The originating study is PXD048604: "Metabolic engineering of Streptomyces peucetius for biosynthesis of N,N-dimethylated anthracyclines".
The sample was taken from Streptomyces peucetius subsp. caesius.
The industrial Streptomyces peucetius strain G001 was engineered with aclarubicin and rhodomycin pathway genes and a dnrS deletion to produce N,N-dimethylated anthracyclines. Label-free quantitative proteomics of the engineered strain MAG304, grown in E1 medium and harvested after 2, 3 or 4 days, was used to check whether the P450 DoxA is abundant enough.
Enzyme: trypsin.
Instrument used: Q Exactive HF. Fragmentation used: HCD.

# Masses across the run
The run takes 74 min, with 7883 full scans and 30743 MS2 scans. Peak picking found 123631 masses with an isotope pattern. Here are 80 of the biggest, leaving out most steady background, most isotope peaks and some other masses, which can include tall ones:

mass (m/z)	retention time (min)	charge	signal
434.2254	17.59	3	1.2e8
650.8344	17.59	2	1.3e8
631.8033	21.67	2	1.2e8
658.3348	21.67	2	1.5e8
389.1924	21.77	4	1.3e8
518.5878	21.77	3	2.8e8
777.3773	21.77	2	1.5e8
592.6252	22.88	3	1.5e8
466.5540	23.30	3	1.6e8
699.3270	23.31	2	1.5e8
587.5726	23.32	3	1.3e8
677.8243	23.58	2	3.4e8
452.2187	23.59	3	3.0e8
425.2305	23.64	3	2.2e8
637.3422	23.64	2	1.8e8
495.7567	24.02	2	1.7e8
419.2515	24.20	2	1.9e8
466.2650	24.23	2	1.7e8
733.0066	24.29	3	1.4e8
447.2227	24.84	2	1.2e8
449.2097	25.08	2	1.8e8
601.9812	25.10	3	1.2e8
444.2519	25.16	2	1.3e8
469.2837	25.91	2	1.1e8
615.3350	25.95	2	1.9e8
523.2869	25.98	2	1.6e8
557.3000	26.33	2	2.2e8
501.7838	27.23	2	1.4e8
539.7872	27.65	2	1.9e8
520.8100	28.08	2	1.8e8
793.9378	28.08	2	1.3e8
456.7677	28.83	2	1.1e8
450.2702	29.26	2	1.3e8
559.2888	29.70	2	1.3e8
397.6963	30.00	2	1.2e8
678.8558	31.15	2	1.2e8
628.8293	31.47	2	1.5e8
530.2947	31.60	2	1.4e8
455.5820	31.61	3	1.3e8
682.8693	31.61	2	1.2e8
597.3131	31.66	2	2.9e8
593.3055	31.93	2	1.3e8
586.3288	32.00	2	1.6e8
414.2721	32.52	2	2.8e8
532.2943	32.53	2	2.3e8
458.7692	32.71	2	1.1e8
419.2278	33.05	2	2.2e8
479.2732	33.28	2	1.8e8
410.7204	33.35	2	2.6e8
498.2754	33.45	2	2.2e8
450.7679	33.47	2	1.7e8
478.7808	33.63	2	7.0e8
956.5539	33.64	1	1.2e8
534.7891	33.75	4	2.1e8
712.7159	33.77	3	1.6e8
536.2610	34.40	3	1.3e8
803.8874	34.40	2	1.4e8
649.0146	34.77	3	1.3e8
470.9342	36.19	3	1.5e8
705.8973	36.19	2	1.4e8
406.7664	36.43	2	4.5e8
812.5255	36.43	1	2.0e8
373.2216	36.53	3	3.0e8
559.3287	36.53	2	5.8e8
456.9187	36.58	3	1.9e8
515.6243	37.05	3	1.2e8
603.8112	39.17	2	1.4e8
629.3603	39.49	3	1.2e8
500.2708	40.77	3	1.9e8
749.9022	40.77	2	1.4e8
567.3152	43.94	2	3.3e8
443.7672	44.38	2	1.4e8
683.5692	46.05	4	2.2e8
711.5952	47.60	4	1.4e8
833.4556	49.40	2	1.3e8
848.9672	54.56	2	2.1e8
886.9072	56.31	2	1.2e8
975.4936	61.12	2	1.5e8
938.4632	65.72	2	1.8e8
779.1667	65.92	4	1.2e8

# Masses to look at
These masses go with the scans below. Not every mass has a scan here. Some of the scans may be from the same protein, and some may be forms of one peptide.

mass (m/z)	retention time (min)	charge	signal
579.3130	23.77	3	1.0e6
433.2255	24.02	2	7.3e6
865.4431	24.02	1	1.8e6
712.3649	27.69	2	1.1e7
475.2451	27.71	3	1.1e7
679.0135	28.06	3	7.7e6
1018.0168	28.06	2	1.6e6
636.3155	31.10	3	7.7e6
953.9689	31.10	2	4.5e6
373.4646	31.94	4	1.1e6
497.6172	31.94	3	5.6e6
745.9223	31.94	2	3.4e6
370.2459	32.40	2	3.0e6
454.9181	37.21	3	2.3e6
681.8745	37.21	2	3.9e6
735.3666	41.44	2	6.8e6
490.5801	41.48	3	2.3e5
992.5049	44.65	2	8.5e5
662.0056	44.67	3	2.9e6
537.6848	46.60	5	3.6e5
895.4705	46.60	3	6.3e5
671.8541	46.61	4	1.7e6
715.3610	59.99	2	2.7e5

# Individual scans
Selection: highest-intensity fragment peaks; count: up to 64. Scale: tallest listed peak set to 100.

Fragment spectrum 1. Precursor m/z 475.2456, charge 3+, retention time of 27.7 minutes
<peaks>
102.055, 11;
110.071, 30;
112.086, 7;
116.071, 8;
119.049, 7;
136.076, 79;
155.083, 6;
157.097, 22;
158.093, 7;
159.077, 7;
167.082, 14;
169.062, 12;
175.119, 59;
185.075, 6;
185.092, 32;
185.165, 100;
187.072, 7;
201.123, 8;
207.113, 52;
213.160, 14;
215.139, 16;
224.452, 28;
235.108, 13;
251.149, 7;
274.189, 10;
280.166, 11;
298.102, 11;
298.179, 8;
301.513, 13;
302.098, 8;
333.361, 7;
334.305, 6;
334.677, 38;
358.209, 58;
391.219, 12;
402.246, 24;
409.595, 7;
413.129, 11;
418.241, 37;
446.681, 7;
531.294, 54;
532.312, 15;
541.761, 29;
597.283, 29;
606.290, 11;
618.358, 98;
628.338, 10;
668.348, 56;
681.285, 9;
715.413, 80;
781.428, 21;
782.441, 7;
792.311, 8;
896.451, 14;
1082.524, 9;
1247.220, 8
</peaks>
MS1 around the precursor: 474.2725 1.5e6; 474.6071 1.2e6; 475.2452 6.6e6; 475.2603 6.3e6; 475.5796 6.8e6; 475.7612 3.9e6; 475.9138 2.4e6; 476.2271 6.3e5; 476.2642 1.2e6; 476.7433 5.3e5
Proposed sequence: VLEGEDLHEQVR (0.99)
Protein: Protein translocase subunit SecA (secA, A0ABY6I8V9)
Fragment matches: [(102.055, "immonium E"), (110.071, "immonium H"), (112.086, "immonium R-NH3"), (158.093, "y1-NH3"), (159.077, "int EG-CO"), (169.062, "int EG-H2O"), (175.119, "y1"), (185.165, "a2"), (187.072, "int EG"), (213.160, "b2"), (251.149, "int LH"), (274.189, "y2"), (302.098, "int GED"), (334.677, "y5^2+"), (391.219, "y6^2+"), (402.246, "y3"), (531.294, "y4"), (541.761, "y9^2+"), (597.283, "y10-H2O^2+"), (606.290, "y10^2+"), (668.348, "y5"), (781.428, "y6"), (896.451, "y7"), (1082.524, "y9")]

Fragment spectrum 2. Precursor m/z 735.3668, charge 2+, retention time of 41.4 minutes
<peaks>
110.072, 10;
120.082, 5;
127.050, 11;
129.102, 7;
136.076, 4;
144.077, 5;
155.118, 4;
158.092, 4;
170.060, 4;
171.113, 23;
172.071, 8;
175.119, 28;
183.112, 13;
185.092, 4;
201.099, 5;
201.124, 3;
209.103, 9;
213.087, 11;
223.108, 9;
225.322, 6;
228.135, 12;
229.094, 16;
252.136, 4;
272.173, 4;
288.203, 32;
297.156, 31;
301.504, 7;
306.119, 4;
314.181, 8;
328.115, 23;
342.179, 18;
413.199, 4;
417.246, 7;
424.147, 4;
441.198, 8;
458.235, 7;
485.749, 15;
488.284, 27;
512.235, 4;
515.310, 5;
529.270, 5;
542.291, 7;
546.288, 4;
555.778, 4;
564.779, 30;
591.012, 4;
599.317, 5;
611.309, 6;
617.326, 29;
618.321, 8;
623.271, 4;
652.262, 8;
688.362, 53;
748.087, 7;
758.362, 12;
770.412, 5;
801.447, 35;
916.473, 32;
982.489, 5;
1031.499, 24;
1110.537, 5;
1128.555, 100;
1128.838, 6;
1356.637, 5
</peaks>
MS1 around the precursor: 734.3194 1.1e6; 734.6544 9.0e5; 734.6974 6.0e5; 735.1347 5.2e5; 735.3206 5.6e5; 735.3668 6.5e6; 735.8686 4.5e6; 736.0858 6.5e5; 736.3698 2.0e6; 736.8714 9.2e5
Proposed sequence: LGGNPDDLAEAELR (0.99)
Protein: Protein translocase subunit SecA (secA, A0ABY6I8V9)
Fragment matches: [(144.077, "int GN-CO"), (158.092, "y1-NH3"), (171.113, "b2"), (172.071, "int GN"), (175.119, "y1"), (185.092, "int PD-CO"), (213.087, "int PD"), (228.135, "b3"), (229.094, "int GGN"), (288.203, "y2"), (314.181, "a4"), (328.115, "int PDD"), (342.179, "b4"), (417.246, "y3"), (441.198, "int PDDL"), (488.284, "y4"), (512.235, "int PDDLA"), (555.778, "y10-H2O^2+"), (564.779, "y10^2+"), (599.317, "y5-H2O"), (617.326, "y5"), (652.262, "b7-NH3"), (688.362, "y6"), (801.447, "y7"), (916.473, "y8"), (1031.499, "y9"), (1110.537, "y10-H2O"), (1128.555, "y10"), (1356.637, "y13")]

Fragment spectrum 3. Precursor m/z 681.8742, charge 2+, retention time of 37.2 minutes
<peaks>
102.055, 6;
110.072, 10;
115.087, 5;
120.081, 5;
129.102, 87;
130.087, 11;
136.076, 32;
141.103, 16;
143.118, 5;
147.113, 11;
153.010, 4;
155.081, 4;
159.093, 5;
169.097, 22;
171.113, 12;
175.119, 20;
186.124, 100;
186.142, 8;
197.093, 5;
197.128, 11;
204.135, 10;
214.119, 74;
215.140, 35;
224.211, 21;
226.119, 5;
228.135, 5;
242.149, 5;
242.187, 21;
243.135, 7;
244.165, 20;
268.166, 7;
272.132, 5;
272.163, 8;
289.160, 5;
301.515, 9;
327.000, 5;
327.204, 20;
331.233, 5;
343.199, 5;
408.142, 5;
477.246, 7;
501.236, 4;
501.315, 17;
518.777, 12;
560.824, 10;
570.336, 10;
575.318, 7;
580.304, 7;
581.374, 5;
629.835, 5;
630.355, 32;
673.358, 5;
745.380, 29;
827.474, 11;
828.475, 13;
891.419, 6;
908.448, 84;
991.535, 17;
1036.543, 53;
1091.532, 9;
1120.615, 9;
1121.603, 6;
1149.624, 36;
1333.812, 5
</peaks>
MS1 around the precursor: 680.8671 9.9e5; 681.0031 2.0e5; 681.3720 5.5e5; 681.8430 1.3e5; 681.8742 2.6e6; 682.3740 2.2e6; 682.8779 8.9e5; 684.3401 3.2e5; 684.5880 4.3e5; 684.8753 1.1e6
Proposed sequence: NVLKYDEVLNR (0.99)
Protein: Protein translocase subunit SecA (secA, A0ABY6I8V9)
Fragment matches: [(102.055, "immonium E"), (136.076, "immonium Y"), (175.119, "y1"), (186.124, "a2"), (197.093, "b2-NH3"), (214.119, "b2"), (228.135, "int LN"), (242.187, "int LK"), (272.132, "y2-NH3"), (289.160, "y2"), (327.204, "b3"), (408.142, "int YDE"), (501.315, "y4"), (518.777, "y8^2+"), (575.318, "y9^2+"), (630.355, "y5"), (673.358, "precursor-NH3^2+"), (745.380, "y6"), (891.419, "y7-NH3"), (908.448, "y7"), (1036.543, "y8"), (1149.624, "y9")]

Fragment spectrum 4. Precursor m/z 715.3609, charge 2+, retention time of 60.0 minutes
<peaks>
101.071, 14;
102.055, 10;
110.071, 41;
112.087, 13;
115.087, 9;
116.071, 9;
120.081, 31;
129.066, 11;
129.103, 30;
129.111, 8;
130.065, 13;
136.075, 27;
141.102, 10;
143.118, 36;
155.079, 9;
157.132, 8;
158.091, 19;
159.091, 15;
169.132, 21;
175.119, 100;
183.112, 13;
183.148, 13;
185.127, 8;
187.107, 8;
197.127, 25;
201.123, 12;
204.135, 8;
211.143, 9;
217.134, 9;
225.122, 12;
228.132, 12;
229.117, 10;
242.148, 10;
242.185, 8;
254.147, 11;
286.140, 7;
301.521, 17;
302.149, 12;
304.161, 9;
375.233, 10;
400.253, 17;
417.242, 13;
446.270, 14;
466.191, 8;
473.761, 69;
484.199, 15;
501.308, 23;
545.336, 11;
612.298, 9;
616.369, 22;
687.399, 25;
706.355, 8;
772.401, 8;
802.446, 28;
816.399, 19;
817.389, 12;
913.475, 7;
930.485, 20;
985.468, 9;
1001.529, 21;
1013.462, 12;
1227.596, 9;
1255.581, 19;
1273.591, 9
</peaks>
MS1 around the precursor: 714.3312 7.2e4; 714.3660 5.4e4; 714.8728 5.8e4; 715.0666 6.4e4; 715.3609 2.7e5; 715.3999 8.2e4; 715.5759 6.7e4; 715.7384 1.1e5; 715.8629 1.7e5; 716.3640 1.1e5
Proposed sequence: [Gln->pyro-Glu]-QLGSDIMRELER (0.70); else none of these (0.30)
Protein: Protein translocase subunit SecA (secA, A0ABY6I8V9), if the peptide is right
Fragment matches: [(101.071, "immonium Q"), (102.055, "immonium E"), (112.087, "immonium R-NH3"), (129.111, "immonium R"), (158.091, "y1-NH3"), (175.119, "y1"), (197.127, "a2"), (225.122, "b2"), (254.147, "a3"), (304.161, "y2"), (417.242, "y3"), (466.191, "b5-H2O"), (473.761, "y7^2+"), (484.199, "b5"), (706.355, "precursor-H2O^2+"), (816.399, "y6-NH3"), (985.468, "a9"), (1013.462, "b9"), (1227.596, "a11"), (1255.581, "b11")]
Probable co-eluting peptide: KTAVPFGVTQLAQDAAVASLR/3 at m/z 715.07, with y3 375.233, b4 400.253, y4 446.270, y5 545.336, y6 616.369, y10 1001.529

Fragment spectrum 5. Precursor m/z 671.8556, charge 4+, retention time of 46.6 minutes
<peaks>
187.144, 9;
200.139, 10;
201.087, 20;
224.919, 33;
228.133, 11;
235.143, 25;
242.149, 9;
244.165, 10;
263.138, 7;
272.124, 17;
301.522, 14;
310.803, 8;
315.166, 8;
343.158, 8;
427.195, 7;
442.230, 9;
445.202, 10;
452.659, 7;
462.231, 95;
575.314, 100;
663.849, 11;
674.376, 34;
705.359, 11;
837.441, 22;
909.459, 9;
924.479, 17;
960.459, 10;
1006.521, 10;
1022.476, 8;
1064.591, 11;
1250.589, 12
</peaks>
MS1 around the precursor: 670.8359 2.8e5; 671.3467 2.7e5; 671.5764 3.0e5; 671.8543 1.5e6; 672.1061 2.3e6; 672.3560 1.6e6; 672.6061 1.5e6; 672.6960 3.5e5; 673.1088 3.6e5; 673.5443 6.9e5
Proposed sequence: AEAAVKAEHDEVKELGGLYVLGTER (0.90)
Protein: Protein translocase subunit SecA (secA, A0ABY6I8V9)
Fragment matches: [(200.139, "int KA"), (201.087, "b2"), (228.133, "int LGG"), (235.143, "int YV-CO"), (242.149, "int AAV"), (263.138, "int YV"), (272.124, "b3"), (315.166, "a4"), (343.158, "b4"), (442.230, "b5"), (445.202, "y4-NH3"), (462.231, "y4"), (575.314, "y5"), (674.376, "y6"), (837.441, "y7"), (924.479, "b18^2+"), (1022.476, "b10"), (1064.591, "y10"), (1250.589, "b12")]

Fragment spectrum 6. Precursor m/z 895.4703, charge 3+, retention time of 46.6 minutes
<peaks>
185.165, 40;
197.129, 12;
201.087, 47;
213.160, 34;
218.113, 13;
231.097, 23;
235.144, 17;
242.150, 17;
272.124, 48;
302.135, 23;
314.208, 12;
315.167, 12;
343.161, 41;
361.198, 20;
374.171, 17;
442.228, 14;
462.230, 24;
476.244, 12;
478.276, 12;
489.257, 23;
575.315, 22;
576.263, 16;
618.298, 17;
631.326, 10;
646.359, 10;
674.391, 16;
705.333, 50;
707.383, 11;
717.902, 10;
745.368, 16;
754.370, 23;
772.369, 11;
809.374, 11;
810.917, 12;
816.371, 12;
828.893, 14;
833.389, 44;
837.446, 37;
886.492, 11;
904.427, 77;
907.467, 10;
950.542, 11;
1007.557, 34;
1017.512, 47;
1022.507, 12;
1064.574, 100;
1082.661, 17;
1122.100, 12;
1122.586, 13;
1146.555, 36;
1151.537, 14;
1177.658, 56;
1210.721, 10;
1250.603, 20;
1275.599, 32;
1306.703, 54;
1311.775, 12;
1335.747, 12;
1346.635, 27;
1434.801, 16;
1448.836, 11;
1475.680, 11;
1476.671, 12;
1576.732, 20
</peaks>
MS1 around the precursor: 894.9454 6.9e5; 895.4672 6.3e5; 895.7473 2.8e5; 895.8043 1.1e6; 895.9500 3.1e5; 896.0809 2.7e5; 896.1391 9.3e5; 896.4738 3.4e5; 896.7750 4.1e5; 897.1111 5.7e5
Same neutral mass as scan 5, at another charge and at about the same time. Recurring here: scan 5's b4, b5, b12, y4, y5, y6, y7 and y10.
Proposed sequence: AEAAVKAEHDEVKELGGLYVLGTER (0.99)
Protein: Protein translocase subunit SecA (secA, A0ABY6I8V9)
Fragment matches: [(201.087, "b2"), (231.097, "int TE"), (242.150, "int AAV"), (272.124, "b3"), (315.167, "a4"), (343.161, "b4"), (442.228, "b5"), (462.230, "y4"), (575.315, "y5"), (576.263, "b11^2+"), (674.391, "y6"), (717.902, "y13^2+"), (745.368, "b14-H2O^2+"), (754.370, "b14^2+"), (810.917, "b15^2+"), (837.446, "y7"), (907.467, "b9"), (950.542, "y8"), (1007.557, "y9"), (1022.507, "b10"), (1064.574, "y10"), (1122.100, "y20^2+"), (1151.537, "b11"), (1177.658, "y11"), (1250.603, "b12"), (1306.703, "y12"), (1434.801, "y13")]
Probable co-eluting peptide: LVTEAEELAQSEQWR/2 at m/z 894.94, with b2 213.160, b3 314.208, y2 361.198, y3 489.257, y4 618.298, y5 705.333, b7 772.369, y6 833.389, y7 904.427, y8 1017.512, y9 1146.555, y10 1275.599, y11 1346.635, y12 1475.680, y13 1576.732

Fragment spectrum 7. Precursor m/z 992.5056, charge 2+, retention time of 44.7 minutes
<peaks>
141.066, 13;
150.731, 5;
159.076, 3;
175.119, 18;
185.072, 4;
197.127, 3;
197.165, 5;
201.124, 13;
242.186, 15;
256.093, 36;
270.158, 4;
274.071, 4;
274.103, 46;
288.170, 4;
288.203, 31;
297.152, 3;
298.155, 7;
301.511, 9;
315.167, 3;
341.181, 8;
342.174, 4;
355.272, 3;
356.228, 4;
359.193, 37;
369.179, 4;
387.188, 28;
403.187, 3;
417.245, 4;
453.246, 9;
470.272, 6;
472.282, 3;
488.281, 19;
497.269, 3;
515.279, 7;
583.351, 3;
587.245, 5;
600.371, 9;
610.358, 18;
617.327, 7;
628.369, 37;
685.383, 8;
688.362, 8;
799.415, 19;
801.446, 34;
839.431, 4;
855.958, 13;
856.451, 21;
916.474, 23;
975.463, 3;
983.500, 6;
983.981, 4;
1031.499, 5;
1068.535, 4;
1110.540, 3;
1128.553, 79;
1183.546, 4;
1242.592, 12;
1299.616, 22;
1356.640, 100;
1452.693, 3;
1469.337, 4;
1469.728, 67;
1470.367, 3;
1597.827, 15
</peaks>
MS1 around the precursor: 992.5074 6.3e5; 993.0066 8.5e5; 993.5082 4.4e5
Compared with scan 2, this peptide measures about 514.28 Da heavier. The peaks in common include scan 2's y4, y5, y6, y7, y8, y9, y10 and y13. Moved by the same mass: that scan's b2 to 685.383 (b7 here), b4 to 856.451 (b9 here).
Proposed sequence: GTDIKLGGNPDDLAEAELR (0.99)
Protein: Protein translocase subunit SecA (secA, A0ABY6I8V9)
Fragment matches: [(141.066, "b2-H2O"), (159.076, "b2"), (175.119, "y1"), (242.186, "int IK"), (256.093, "b3-H2O"), (274.103, "b3"), (288.203, "y2"), (355.272, "int IKL"), (356.228, "int KLGG"), (359.193, "a4"), (369.179, "b4-H2O"), (387.188, "b4"), (417.245, "y3"), (470.272, "y4-H2O"), (488.281, "y4"), (497.269, "b5-H2O"), (515.279, "b5"), (600.371, "a6"), (610.358, "b6-H2O"), (617.327, "y5"), (628.369, "b6"), (685.383, "b7"), (688.362, "y6"), (799.415, "y15^2+"), (801.446, "y7"), (839.431, "b9-NH3"), (855.958, "y16^2+"), (856.451, "b9"), (916.474, "y8"), (983.500, "precursor-H2O^2+"), (983.981, "precursor-NH3^2+"), (1031.499, "y9"), (1068.535, "b11"), (1110.540, "y10-H2O"), (1128.553, "y10"), (1242.592, "y11"), (1299.616, "y12"), (1356.640, "y13"), (1452.693, "y14-NH3"), (1469.728, "y14"), (1597.827, "y15")]

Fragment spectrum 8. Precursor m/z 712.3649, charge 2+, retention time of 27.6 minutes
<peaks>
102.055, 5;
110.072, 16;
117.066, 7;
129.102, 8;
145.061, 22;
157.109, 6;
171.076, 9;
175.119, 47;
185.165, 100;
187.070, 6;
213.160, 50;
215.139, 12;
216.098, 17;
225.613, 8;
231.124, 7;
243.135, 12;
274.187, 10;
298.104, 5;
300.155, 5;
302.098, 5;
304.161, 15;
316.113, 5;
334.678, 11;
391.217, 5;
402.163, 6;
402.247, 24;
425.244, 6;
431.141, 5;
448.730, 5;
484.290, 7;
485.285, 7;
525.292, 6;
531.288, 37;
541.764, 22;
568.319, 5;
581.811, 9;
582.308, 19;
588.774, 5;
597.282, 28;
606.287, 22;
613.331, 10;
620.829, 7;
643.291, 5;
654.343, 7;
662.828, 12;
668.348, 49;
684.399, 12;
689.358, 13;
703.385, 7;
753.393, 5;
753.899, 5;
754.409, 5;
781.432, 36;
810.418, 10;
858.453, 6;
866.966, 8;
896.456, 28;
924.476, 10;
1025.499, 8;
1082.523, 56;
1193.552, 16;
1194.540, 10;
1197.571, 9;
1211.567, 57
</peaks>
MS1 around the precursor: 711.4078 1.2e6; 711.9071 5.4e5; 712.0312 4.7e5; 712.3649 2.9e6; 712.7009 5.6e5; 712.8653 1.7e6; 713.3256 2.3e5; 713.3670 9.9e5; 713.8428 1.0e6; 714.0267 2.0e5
Same neutral mass as scan 1, in a different charge state and at about the same time. Recurring here: that scan's y4, y5, y6, y6^2+, y7, y9, y9^2+ and y10^2+.
Proposed sequence: VLEGEDLHEQVR (0.99)
Protein: Protein translocase subunit SecA (secA, A0ABY6I8V9)
Fragment matches: [(102.055, "immonium E"), (110.072, "immonium H"), (157.109, "y1-H2O"), (175.119, "y1"), (185.165, "a2"), (187.070, "int EG"), (213.160, "b2"), (215.139, "int LE-CO"), (243.135, "int LE"), (274.187, "y2"), (298.104, "int EGE-H2O"), (300.155, "int LEG"), (302.098, "int GED"), (316.113, "int EGE"), (391.217, "y6^2+"), (402.247, "y3"), (431.141, "int EGED"), (448.730, "y7^2+"), (531.288, "y4"), (541.764, "y9^2+"), (597.282, "y10-H2O^2+"), (606.287, "y10^2+"), (643.291, "b6"), (662.828, "y11^2+"), (668.348, "y5"), (781.432, "y6"), (896.456, "y7"), (1025.499, "y8"), (1082.523, "y9"), (1193.552, "y10-H2O"), (1194.540, "y10-NH3"), (1211.567, "y10")]

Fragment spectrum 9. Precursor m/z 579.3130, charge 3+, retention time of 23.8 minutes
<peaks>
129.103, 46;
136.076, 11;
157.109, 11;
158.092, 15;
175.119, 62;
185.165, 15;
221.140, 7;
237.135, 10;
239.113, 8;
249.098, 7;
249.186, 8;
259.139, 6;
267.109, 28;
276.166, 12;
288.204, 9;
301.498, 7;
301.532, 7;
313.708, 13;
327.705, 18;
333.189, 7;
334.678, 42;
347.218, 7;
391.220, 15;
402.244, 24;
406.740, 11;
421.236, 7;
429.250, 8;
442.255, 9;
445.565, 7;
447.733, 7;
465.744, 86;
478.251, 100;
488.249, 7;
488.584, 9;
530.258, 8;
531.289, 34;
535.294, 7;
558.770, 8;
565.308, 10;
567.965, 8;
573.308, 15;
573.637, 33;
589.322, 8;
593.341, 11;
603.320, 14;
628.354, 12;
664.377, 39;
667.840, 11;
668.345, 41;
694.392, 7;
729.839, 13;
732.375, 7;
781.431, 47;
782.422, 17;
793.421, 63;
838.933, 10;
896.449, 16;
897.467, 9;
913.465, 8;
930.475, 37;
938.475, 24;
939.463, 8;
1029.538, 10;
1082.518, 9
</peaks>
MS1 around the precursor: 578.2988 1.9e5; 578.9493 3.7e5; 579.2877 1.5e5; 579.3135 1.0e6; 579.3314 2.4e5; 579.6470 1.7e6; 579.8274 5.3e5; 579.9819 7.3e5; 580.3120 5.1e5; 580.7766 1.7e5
Against scan 8, this peptide measures about 312.20 Da heavier. Shared peaks include scan 8's y1, y3, y4, y5, y6, y6^2+, y7 and y9.
Proposed sequence: RRVLEGEDLHEQVR (0.99)
Protein: Protein translocase subunit SecA (secA, A0ABY6I8V9)
Fragment matches: [(157.109, "b2^2+"), (158.092, "y1-NH3"), (175.119, "y1"), (239.113, "int HE-CO"), (249.098, "int HE-H2O"), (267.109, "int HE"), (327.705, "b5^2+"), (334.678, "y5^2+"), (391.220, "y6^2+"), (402.244, "y3"), (478.251, "b8^2+"), (531.289, "y4"), (573.308, "precursor-H2O^3+"), (573.637, "precursor-NH3^3+"), (603.320, "b10^2+"), (667.840, "b11^2+"), (668.345, "y5"), (694.392, "b6-NH3"), (781.431, "y6"), (896.449, "y7"), (938.475, "b8-NH3"), (1082.518, "y9")]

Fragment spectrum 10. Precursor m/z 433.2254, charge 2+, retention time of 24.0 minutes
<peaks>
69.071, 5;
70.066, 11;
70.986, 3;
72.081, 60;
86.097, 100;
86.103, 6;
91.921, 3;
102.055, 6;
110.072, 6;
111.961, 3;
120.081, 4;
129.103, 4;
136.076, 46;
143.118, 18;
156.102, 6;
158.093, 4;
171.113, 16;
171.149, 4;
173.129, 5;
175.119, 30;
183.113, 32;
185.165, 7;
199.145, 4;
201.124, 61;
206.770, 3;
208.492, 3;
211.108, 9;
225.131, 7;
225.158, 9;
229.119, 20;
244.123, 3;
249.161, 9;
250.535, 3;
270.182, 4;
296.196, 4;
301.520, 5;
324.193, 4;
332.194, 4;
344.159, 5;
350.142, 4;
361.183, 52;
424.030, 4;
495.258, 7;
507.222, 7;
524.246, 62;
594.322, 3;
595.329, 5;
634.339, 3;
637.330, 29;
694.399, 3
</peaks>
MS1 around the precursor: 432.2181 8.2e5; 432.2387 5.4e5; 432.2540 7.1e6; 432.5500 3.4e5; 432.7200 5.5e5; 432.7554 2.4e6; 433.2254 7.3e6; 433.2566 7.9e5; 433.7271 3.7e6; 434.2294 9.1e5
Proposed sequence: EVIYGER (0.95)
Protein: Protein translocase subunit SecA (secA, A0ABY6I8V9)
Fragment matches: [(72.081, "immonium V"), (86.097, "immonium L/I"), (102.055, "a1"), (136.076, "immonium Y"), (158.093, "y1-NH3"), (175.119, "y1"), (201.124, "a2"), (211.108, "b2-H2O"), (229.119, "b2"), (324.193, "b3-H2O"), (344.159, "y3-NH3"), (361.183, "y3"), (507.222, "y4-NH3"), (524.246, "y4"), (637.330, "y5")]

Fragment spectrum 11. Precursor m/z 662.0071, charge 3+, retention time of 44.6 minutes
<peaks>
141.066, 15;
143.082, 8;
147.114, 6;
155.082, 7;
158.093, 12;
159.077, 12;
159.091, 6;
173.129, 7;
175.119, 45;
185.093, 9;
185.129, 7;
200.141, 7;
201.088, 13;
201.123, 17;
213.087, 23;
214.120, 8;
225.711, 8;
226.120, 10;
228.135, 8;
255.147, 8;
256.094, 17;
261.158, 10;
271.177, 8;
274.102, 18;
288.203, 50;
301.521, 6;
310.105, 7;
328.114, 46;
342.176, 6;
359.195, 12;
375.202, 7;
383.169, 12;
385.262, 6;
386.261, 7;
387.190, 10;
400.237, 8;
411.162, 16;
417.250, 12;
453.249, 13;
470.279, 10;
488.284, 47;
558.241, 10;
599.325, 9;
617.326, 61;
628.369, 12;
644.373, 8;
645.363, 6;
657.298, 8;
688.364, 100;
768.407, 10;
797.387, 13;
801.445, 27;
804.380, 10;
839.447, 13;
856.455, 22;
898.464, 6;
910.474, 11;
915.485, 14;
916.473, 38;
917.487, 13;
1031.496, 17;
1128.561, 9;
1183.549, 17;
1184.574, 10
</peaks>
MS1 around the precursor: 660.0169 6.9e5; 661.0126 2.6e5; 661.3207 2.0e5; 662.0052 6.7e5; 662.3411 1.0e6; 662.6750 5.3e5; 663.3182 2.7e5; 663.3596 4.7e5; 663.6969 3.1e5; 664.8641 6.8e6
The same neutral mass as scan 7, at another charge and at about the same time. Recurring here: scan 7's y3, y4, y5, y6, y7, y8, y9 and y10.
Proposed sequence: GTDIKLGGNPDDLAEAELR (0.99)
Protein: Protein translocase subunit SecA (secA, A0ABY6I8V9)
Fragment matches: [(141.066, "b2-H2O"), (158.093, "y1-NH3"), (159.077, "b2"), (175.119, "y1"), (185.093, "int PD-CO"), (185.129, "int LA"), (201.088, "int AE"), (213.087, "int PD"), (228.135, "int LGG"), (256.094, "b3-H2O"), (271.177, "y2-NH3"), (274.102, "b3"), (288.203, "y2"), (328.114, "int PDD"), (342.176, "int LGGN"), (359.195, "a4"), (387.190, "b4"), (417.250, "y3"), (470.279, "y4-H2O"), (488.284, "y4"), (599.325, "y5-H2O"), (617.326, "y5"), (628.369, "b6"), (688.364, "y6"), (801.445, "y7"), (856.455, "b9"), (898.464, "y8-H2O"), (916.473, "y8"), (1031.496, "y9"), (1128.561, "y10"), (1183.549, "b12")]

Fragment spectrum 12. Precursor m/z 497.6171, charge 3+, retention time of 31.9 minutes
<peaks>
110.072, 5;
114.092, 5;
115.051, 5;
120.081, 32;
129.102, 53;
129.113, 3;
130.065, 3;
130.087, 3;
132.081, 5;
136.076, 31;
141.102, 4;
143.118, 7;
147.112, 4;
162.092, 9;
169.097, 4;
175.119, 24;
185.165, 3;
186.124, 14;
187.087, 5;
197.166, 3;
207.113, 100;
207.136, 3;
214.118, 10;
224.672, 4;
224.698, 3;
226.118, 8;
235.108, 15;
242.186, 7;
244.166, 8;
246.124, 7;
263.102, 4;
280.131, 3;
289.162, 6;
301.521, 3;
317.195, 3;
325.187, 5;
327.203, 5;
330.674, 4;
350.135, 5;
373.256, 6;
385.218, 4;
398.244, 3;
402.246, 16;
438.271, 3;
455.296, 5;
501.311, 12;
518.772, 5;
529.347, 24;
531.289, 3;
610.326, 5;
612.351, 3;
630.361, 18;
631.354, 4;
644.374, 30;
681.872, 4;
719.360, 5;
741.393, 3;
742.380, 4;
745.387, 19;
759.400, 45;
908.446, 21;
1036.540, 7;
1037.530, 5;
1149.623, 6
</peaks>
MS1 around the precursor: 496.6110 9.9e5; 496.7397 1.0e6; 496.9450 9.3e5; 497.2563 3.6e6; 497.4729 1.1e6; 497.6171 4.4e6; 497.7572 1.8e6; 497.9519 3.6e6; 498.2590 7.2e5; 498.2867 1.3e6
Compared with scan 3, the neutral mass is about 128.10 Da heavier. Shared peaks include that scan's y2, y4, y5, y6, y7, y8, y8^2+ and y9. Shifted by that mass: scan 3's b3 to 455.296 (b4 here).
Proposed sequence: KNVLKYDEVLNR (0.99)
Protein: Protein translocase subunit SecA (secA, A0ABY6I8V9)
Fragment matches: [(129.113, "immonium R"), (136.076, "immonium Y"), (175.119, "y1"), (226.118, "b2-NH3"), (289.162, "y2"), (325.187, "b3-NH3"), (327.203, "int NVL"), (385.218, "y3-NH3"), (402.246, "y3"), (438.271, "b4-NH3"), (455.296, "b4"), (501.311, "y4"), (518.772, "y8^2+"), (612.351, "y5-H2O"), (630.361, "y5"), (681.872, "y11^2+"), (745.387, "y6"), (908.446, "y7"), (1036.540, "y8"), (1149.623, "y9")]

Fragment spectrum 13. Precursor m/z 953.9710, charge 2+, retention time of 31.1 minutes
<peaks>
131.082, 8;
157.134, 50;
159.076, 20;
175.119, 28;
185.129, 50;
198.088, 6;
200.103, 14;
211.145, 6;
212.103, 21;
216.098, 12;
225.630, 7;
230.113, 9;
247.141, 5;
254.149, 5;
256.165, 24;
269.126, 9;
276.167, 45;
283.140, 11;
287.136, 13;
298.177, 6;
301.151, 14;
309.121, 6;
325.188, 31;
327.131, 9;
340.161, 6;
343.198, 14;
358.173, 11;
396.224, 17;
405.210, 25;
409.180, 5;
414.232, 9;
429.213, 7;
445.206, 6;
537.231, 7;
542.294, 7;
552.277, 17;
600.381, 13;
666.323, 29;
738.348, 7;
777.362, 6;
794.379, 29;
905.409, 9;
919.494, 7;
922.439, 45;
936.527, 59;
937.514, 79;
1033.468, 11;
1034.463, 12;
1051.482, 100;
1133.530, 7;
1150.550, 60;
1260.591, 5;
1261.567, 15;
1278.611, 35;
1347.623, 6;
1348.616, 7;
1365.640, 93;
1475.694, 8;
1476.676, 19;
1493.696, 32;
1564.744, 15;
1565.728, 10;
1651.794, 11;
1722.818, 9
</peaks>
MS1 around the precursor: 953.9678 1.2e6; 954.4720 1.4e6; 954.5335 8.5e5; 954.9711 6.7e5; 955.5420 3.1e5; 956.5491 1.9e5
Proposed sequence: AIASAQSQVEQQNFETR (0.99)
Protein: Protein translocase subunit SecA (secA, A0ABY6I8V9)
Fragment matches: [(131.082, "int AS-CO"), (157.134, "a2"), (159.076, "int AS"), (175.119, "y1"), (185.129, "b2"), (198.088, "int QS-H2O"), (200.103, "int AQ"), (212.103, "int ASA-H2O"), (216.098, "int QS"), (230.113, "int ASA"), (256.165, "b3"), (269.126, "int SAQ-H2O"), (276.167, "y2"), (287.136, "int SAQ"), (325.188, "b4-H2O"), (343.198, "b4"), (358.173, "int ASAQ"), (396.224, "b5-H2O"), (405.210, "y3"), (414.232, "b5"), (542.294, "b6"), (552.277, "y4"), (666.323, "y5"), (738.348, "y12-H2O^2+"), (777.362, "y6-NH3"), (794.379, "y6"), (905.409, "y7-NH3"), (922.439, "y7"), (1033.468, "y8-H2O"), (1034.463, "y8-NH3"), (1051.482, "y8"), (1133.530, "y9-NH3"), (1150.550, "y9"), (1260.591, "y10-H2O"), (1278.611, "y10"), (1347.623, "y11-H2O"), (1348.616, "y11-NH3"), (1365.640, "y11"), (1475.694, "y12-H2O"), (1476.676, "y12-NH3"), (1493.696, "y12"), (1564.744, "y13"), (1722.818, "y15")]

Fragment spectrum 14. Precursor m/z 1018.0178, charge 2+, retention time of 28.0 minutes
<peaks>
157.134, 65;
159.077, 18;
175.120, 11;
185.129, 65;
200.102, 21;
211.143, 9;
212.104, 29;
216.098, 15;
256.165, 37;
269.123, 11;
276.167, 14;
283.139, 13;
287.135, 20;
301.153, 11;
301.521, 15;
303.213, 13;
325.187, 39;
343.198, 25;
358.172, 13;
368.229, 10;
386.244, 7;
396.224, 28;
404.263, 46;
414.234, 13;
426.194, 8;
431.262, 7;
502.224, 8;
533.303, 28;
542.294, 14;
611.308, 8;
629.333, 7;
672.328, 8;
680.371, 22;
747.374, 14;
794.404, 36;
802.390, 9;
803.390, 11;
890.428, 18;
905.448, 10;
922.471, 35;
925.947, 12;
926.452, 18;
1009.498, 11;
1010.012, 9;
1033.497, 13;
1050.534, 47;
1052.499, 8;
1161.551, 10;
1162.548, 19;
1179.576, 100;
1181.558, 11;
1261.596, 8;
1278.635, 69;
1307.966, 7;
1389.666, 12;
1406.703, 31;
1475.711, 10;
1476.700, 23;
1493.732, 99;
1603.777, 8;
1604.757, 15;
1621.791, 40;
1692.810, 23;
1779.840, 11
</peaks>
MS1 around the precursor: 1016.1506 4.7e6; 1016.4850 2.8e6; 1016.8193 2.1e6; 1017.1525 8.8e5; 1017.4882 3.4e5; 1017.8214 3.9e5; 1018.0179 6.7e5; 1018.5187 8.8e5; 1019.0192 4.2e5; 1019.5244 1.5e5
Relative to scan 13, this peptide measures about 128.09 Da heavier. The peaks in common include that scan's b2, b3, b4, b5 and b6. Shifted by that mass: that scan's y1 to 303.213 (y2 here), y2 to 404.263 (y3 here), y3 to 533.303 (y4 here), y4 to 680.371 (y5 here), y5 to 794.404 (y6 here).
Proposed sequence: AIASAQSQVEQQNFETRK (0.99)
Protein: Protein translocase subunit SecA (secA, A0ABY6I8V9)
Fragment matches: [(157.134, "a2"), (159.077, "int AS"), (185.129, "b2"), (200.102, "int AQ"), (216.098, "int QS"), (256.165, "b3"), (269.123, "int SAQ-H2O"), (287.135, "int SAQ"), (303.213, "y2"), (325.187, "b4-H2O"), (343.198, "b4"), (358.172, "int ASAQ"), (386.244, "y3-H2O"), (396.224, "b5-H2O"), (404.263, "y3"), (414.234, "b5"), (533.303, "y4"), (542.294, "b6"), (611.308, "b7-H2O"), (629.333, "b7"), (680.371, "y5"), (747.374, "y12^2+"), (794.404, "y6"), (802.390, "y13-H2O^2+"), (890.428, "y15^2+"), (905.448, "y7-NH3"), (922.471, "y7"), (925.947, "y16^2+"), (926.452, "y16^2+ isotope"), (1009.498, "precursor-NH3^2+"), (1033.497, "y8-NH3"), (1050.534, "y8"), (1161.551, "y9-H2O"), (1162.548, "y9-NH3"), (1179.576, "y9"), (1261.596, "y10-NH3"), (1278.635, "y10"), (1389.666, "y11-NH3"), (1406.703, "y11"), (1475.711, "y12-H2O"), (1476.700, "y12-NH3"), (1493.732, "y12"), (1603.777, "y13-H2O"), (1604.757, "y13-NH3"), (1621.791, "y13"), (1692.810, "y14"), (1779.840, "y15")]

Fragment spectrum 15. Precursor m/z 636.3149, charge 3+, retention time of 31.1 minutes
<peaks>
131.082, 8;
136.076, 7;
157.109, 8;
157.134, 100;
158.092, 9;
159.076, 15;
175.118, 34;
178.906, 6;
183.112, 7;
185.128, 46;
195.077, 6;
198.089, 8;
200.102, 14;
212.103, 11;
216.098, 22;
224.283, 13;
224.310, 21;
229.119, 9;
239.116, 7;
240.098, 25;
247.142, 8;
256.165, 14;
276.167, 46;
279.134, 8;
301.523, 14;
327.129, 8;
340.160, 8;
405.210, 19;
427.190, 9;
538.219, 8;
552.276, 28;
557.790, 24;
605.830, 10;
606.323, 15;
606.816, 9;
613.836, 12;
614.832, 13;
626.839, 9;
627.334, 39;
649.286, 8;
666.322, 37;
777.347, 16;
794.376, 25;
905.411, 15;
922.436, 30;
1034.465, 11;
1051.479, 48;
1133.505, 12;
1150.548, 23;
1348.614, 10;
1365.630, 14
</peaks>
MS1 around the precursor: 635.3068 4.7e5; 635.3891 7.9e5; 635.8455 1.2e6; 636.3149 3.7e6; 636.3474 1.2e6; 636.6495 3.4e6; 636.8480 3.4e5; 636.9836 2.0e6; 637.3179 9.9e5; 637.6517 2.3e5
The same neutral mass as scan 13, at another charge and at about the same time. Recurring here: scan 13's y3, y4, y5, y6, y7, y8, y9 and y11.
Proposed sequence: AIASAQSQVEQQNFETR (0.99)
Protein: Protein translocase subunit SecA (secA, A0ABY6I8V9)
Fragment matches: [(131.082, "int AS-CO"), (157.109, "y1-H2O"), (157.134, "a2"), (158.092, "y1-NH3"), (159.076, "int AS"), (175.118, "y1"), (185.128, "b2"), (198.089, "int QS-H2O"), (200.102, "int AQ"), (216.098, "int QS"), (229.119, "int VE"), (256.165, "b3"), (276.167, "y2"), (405.210, "y3"), (552.276, "y4"), (649.286, "y5-NH3"), (666.322, "y5"), (777.347, "y6-NH3"), (794.376, "y6"), (905.411, "y7-NH3"), (922.436, "y7"), (1051.479, "y8"), (1150.548, "y9"), (1348.614, "y11-NH3"), (1365.630, "y11")]

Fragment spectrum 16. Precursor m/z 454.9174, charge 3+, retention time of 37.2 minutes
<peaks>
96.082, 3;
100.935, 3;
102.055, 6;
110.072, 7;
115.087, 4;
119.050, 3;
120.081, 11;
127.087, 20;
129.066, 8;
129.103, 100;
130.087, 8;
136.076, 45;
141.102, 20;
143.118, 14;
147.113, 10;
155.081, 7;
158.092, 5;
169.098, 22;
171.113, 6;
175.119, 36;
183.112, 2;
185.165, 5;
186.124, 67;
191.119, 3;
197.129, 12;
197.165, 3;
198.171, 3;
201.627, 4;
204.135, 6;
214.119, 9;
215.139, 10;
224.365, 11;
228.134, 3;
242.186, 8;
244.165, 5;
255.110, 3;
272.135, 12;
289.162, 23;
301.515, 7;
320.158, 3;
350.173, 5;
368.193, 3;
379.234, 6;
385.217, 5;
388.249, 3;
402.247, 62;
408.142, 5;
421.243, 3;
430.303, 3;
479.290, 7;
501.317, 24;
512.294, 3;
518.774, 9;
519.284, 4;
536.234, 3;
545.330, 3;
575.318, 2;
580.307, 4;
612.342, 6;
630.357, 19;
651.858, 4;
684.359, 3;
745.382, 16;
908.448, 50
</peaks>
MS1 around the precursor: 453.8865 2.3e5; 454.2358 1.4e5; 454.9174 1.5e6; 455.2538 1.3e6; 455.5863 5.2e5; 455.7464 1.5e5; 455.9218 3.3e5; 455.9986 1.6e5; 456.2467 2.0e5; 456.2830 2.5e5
The same neutral mass as scan 3, at another charge and at about the same time. The peaks in common include that scan's y1, y2, y4, y5, y6, y7, y8^2+ and y9^2+.
Proposed sequence: NVLKYDEVLNR (0.99)
Protein: Protein translocase subunit SecA (secA, A0ABY6I8V9)
Fragment matches: [(102.055, "immonium E"), (136.076, "immonium Y"), (158.092, "y1-NH3"), (175.119, "y1"), (186.124, "a2"), (201.627, "y3^2+"), (214.119, "b2"), (228.134, "int LN"), (242.186, "int LK"), (272.135, "y2-NH3"), (289.162, "y2"), (385.217, "y3-NH3"), (402.247, "y3"), (408.142, "int YDE"), (501.317, "y4"), (518.774, "y8^2+"), (536.234, "int KYDE"), (575.318, "y9^2+"), (612.342, "y5-H2O"), (630.357, "y5"), (745.382, "y6"), (908.448, "y7")]

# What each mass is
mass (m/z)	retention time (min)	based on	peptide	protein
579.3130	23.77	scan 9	RRVLEGEDLHEQVR	secA
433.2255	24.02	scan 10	EVIYGER	secA
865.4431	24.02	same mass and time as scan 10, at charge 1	EVIYGER	secA
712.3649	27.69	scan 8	VLEGEDLHEQVR	secA
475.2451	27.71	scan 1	VLEGEDLHEQVR	secA
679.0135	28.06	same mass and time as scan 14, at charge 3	AIASAQSQVEQQNFETRK	secA
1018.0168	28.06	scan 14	AIASAQSQVEQQNFETRK	secA
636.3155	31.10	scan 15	AIASAQSQVEQQNFETR	secA
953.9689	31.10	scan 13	AIASAQSQVEQQNFETR	secA
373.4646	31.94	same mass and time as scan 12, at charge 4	KNVLKYDEVLNR	secA
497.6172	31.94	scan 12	KNVLKYDEVLNR	secA
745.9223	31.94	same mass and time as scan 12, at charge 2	KNVLKYDEVLNR	secA
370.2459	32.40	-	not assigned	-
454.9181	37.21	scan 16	NVLKYDEVLNR	secA
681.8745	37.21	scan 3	NVLKYDEVLNR	secA
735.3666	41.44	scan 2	LGGNPDDLAEAELR	secA
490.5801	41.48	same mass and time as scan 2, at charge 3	LGGNPDDLAEAELR	secA
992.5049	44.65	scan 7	GTDIKLGGNPDDLAEAELR	secA
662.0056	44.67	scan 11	GTDIKLGGNPDDLAEAELR	secA
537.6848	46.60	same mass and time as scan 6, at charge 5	AEAAVKAEHDEVKELGGLYVLGTER	secA
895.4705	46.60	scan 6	AEAAVKAEHDEVKELGGLYVLGTER	secA
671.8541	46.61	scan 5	AEAAVKAEHDEVKELGGLYVLGTER	secA
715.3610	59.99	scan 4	[Gln->pyro-Glu]-QLGSDIMRELER (uncertain)	secA, if the peptide is right

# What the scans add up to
- Scans 1, 2, 3, 5, 6, 7, 8, 9, 10, 11, 12, 13, 14, 15 and 16: 10 peptides of Protein translocase subunit SecA (secA, A0ABY6I8V9). These scans cover residues 502-520, 544-568, 633-661 and 664-684 of its 938 residues. Scan 4 may belong here too.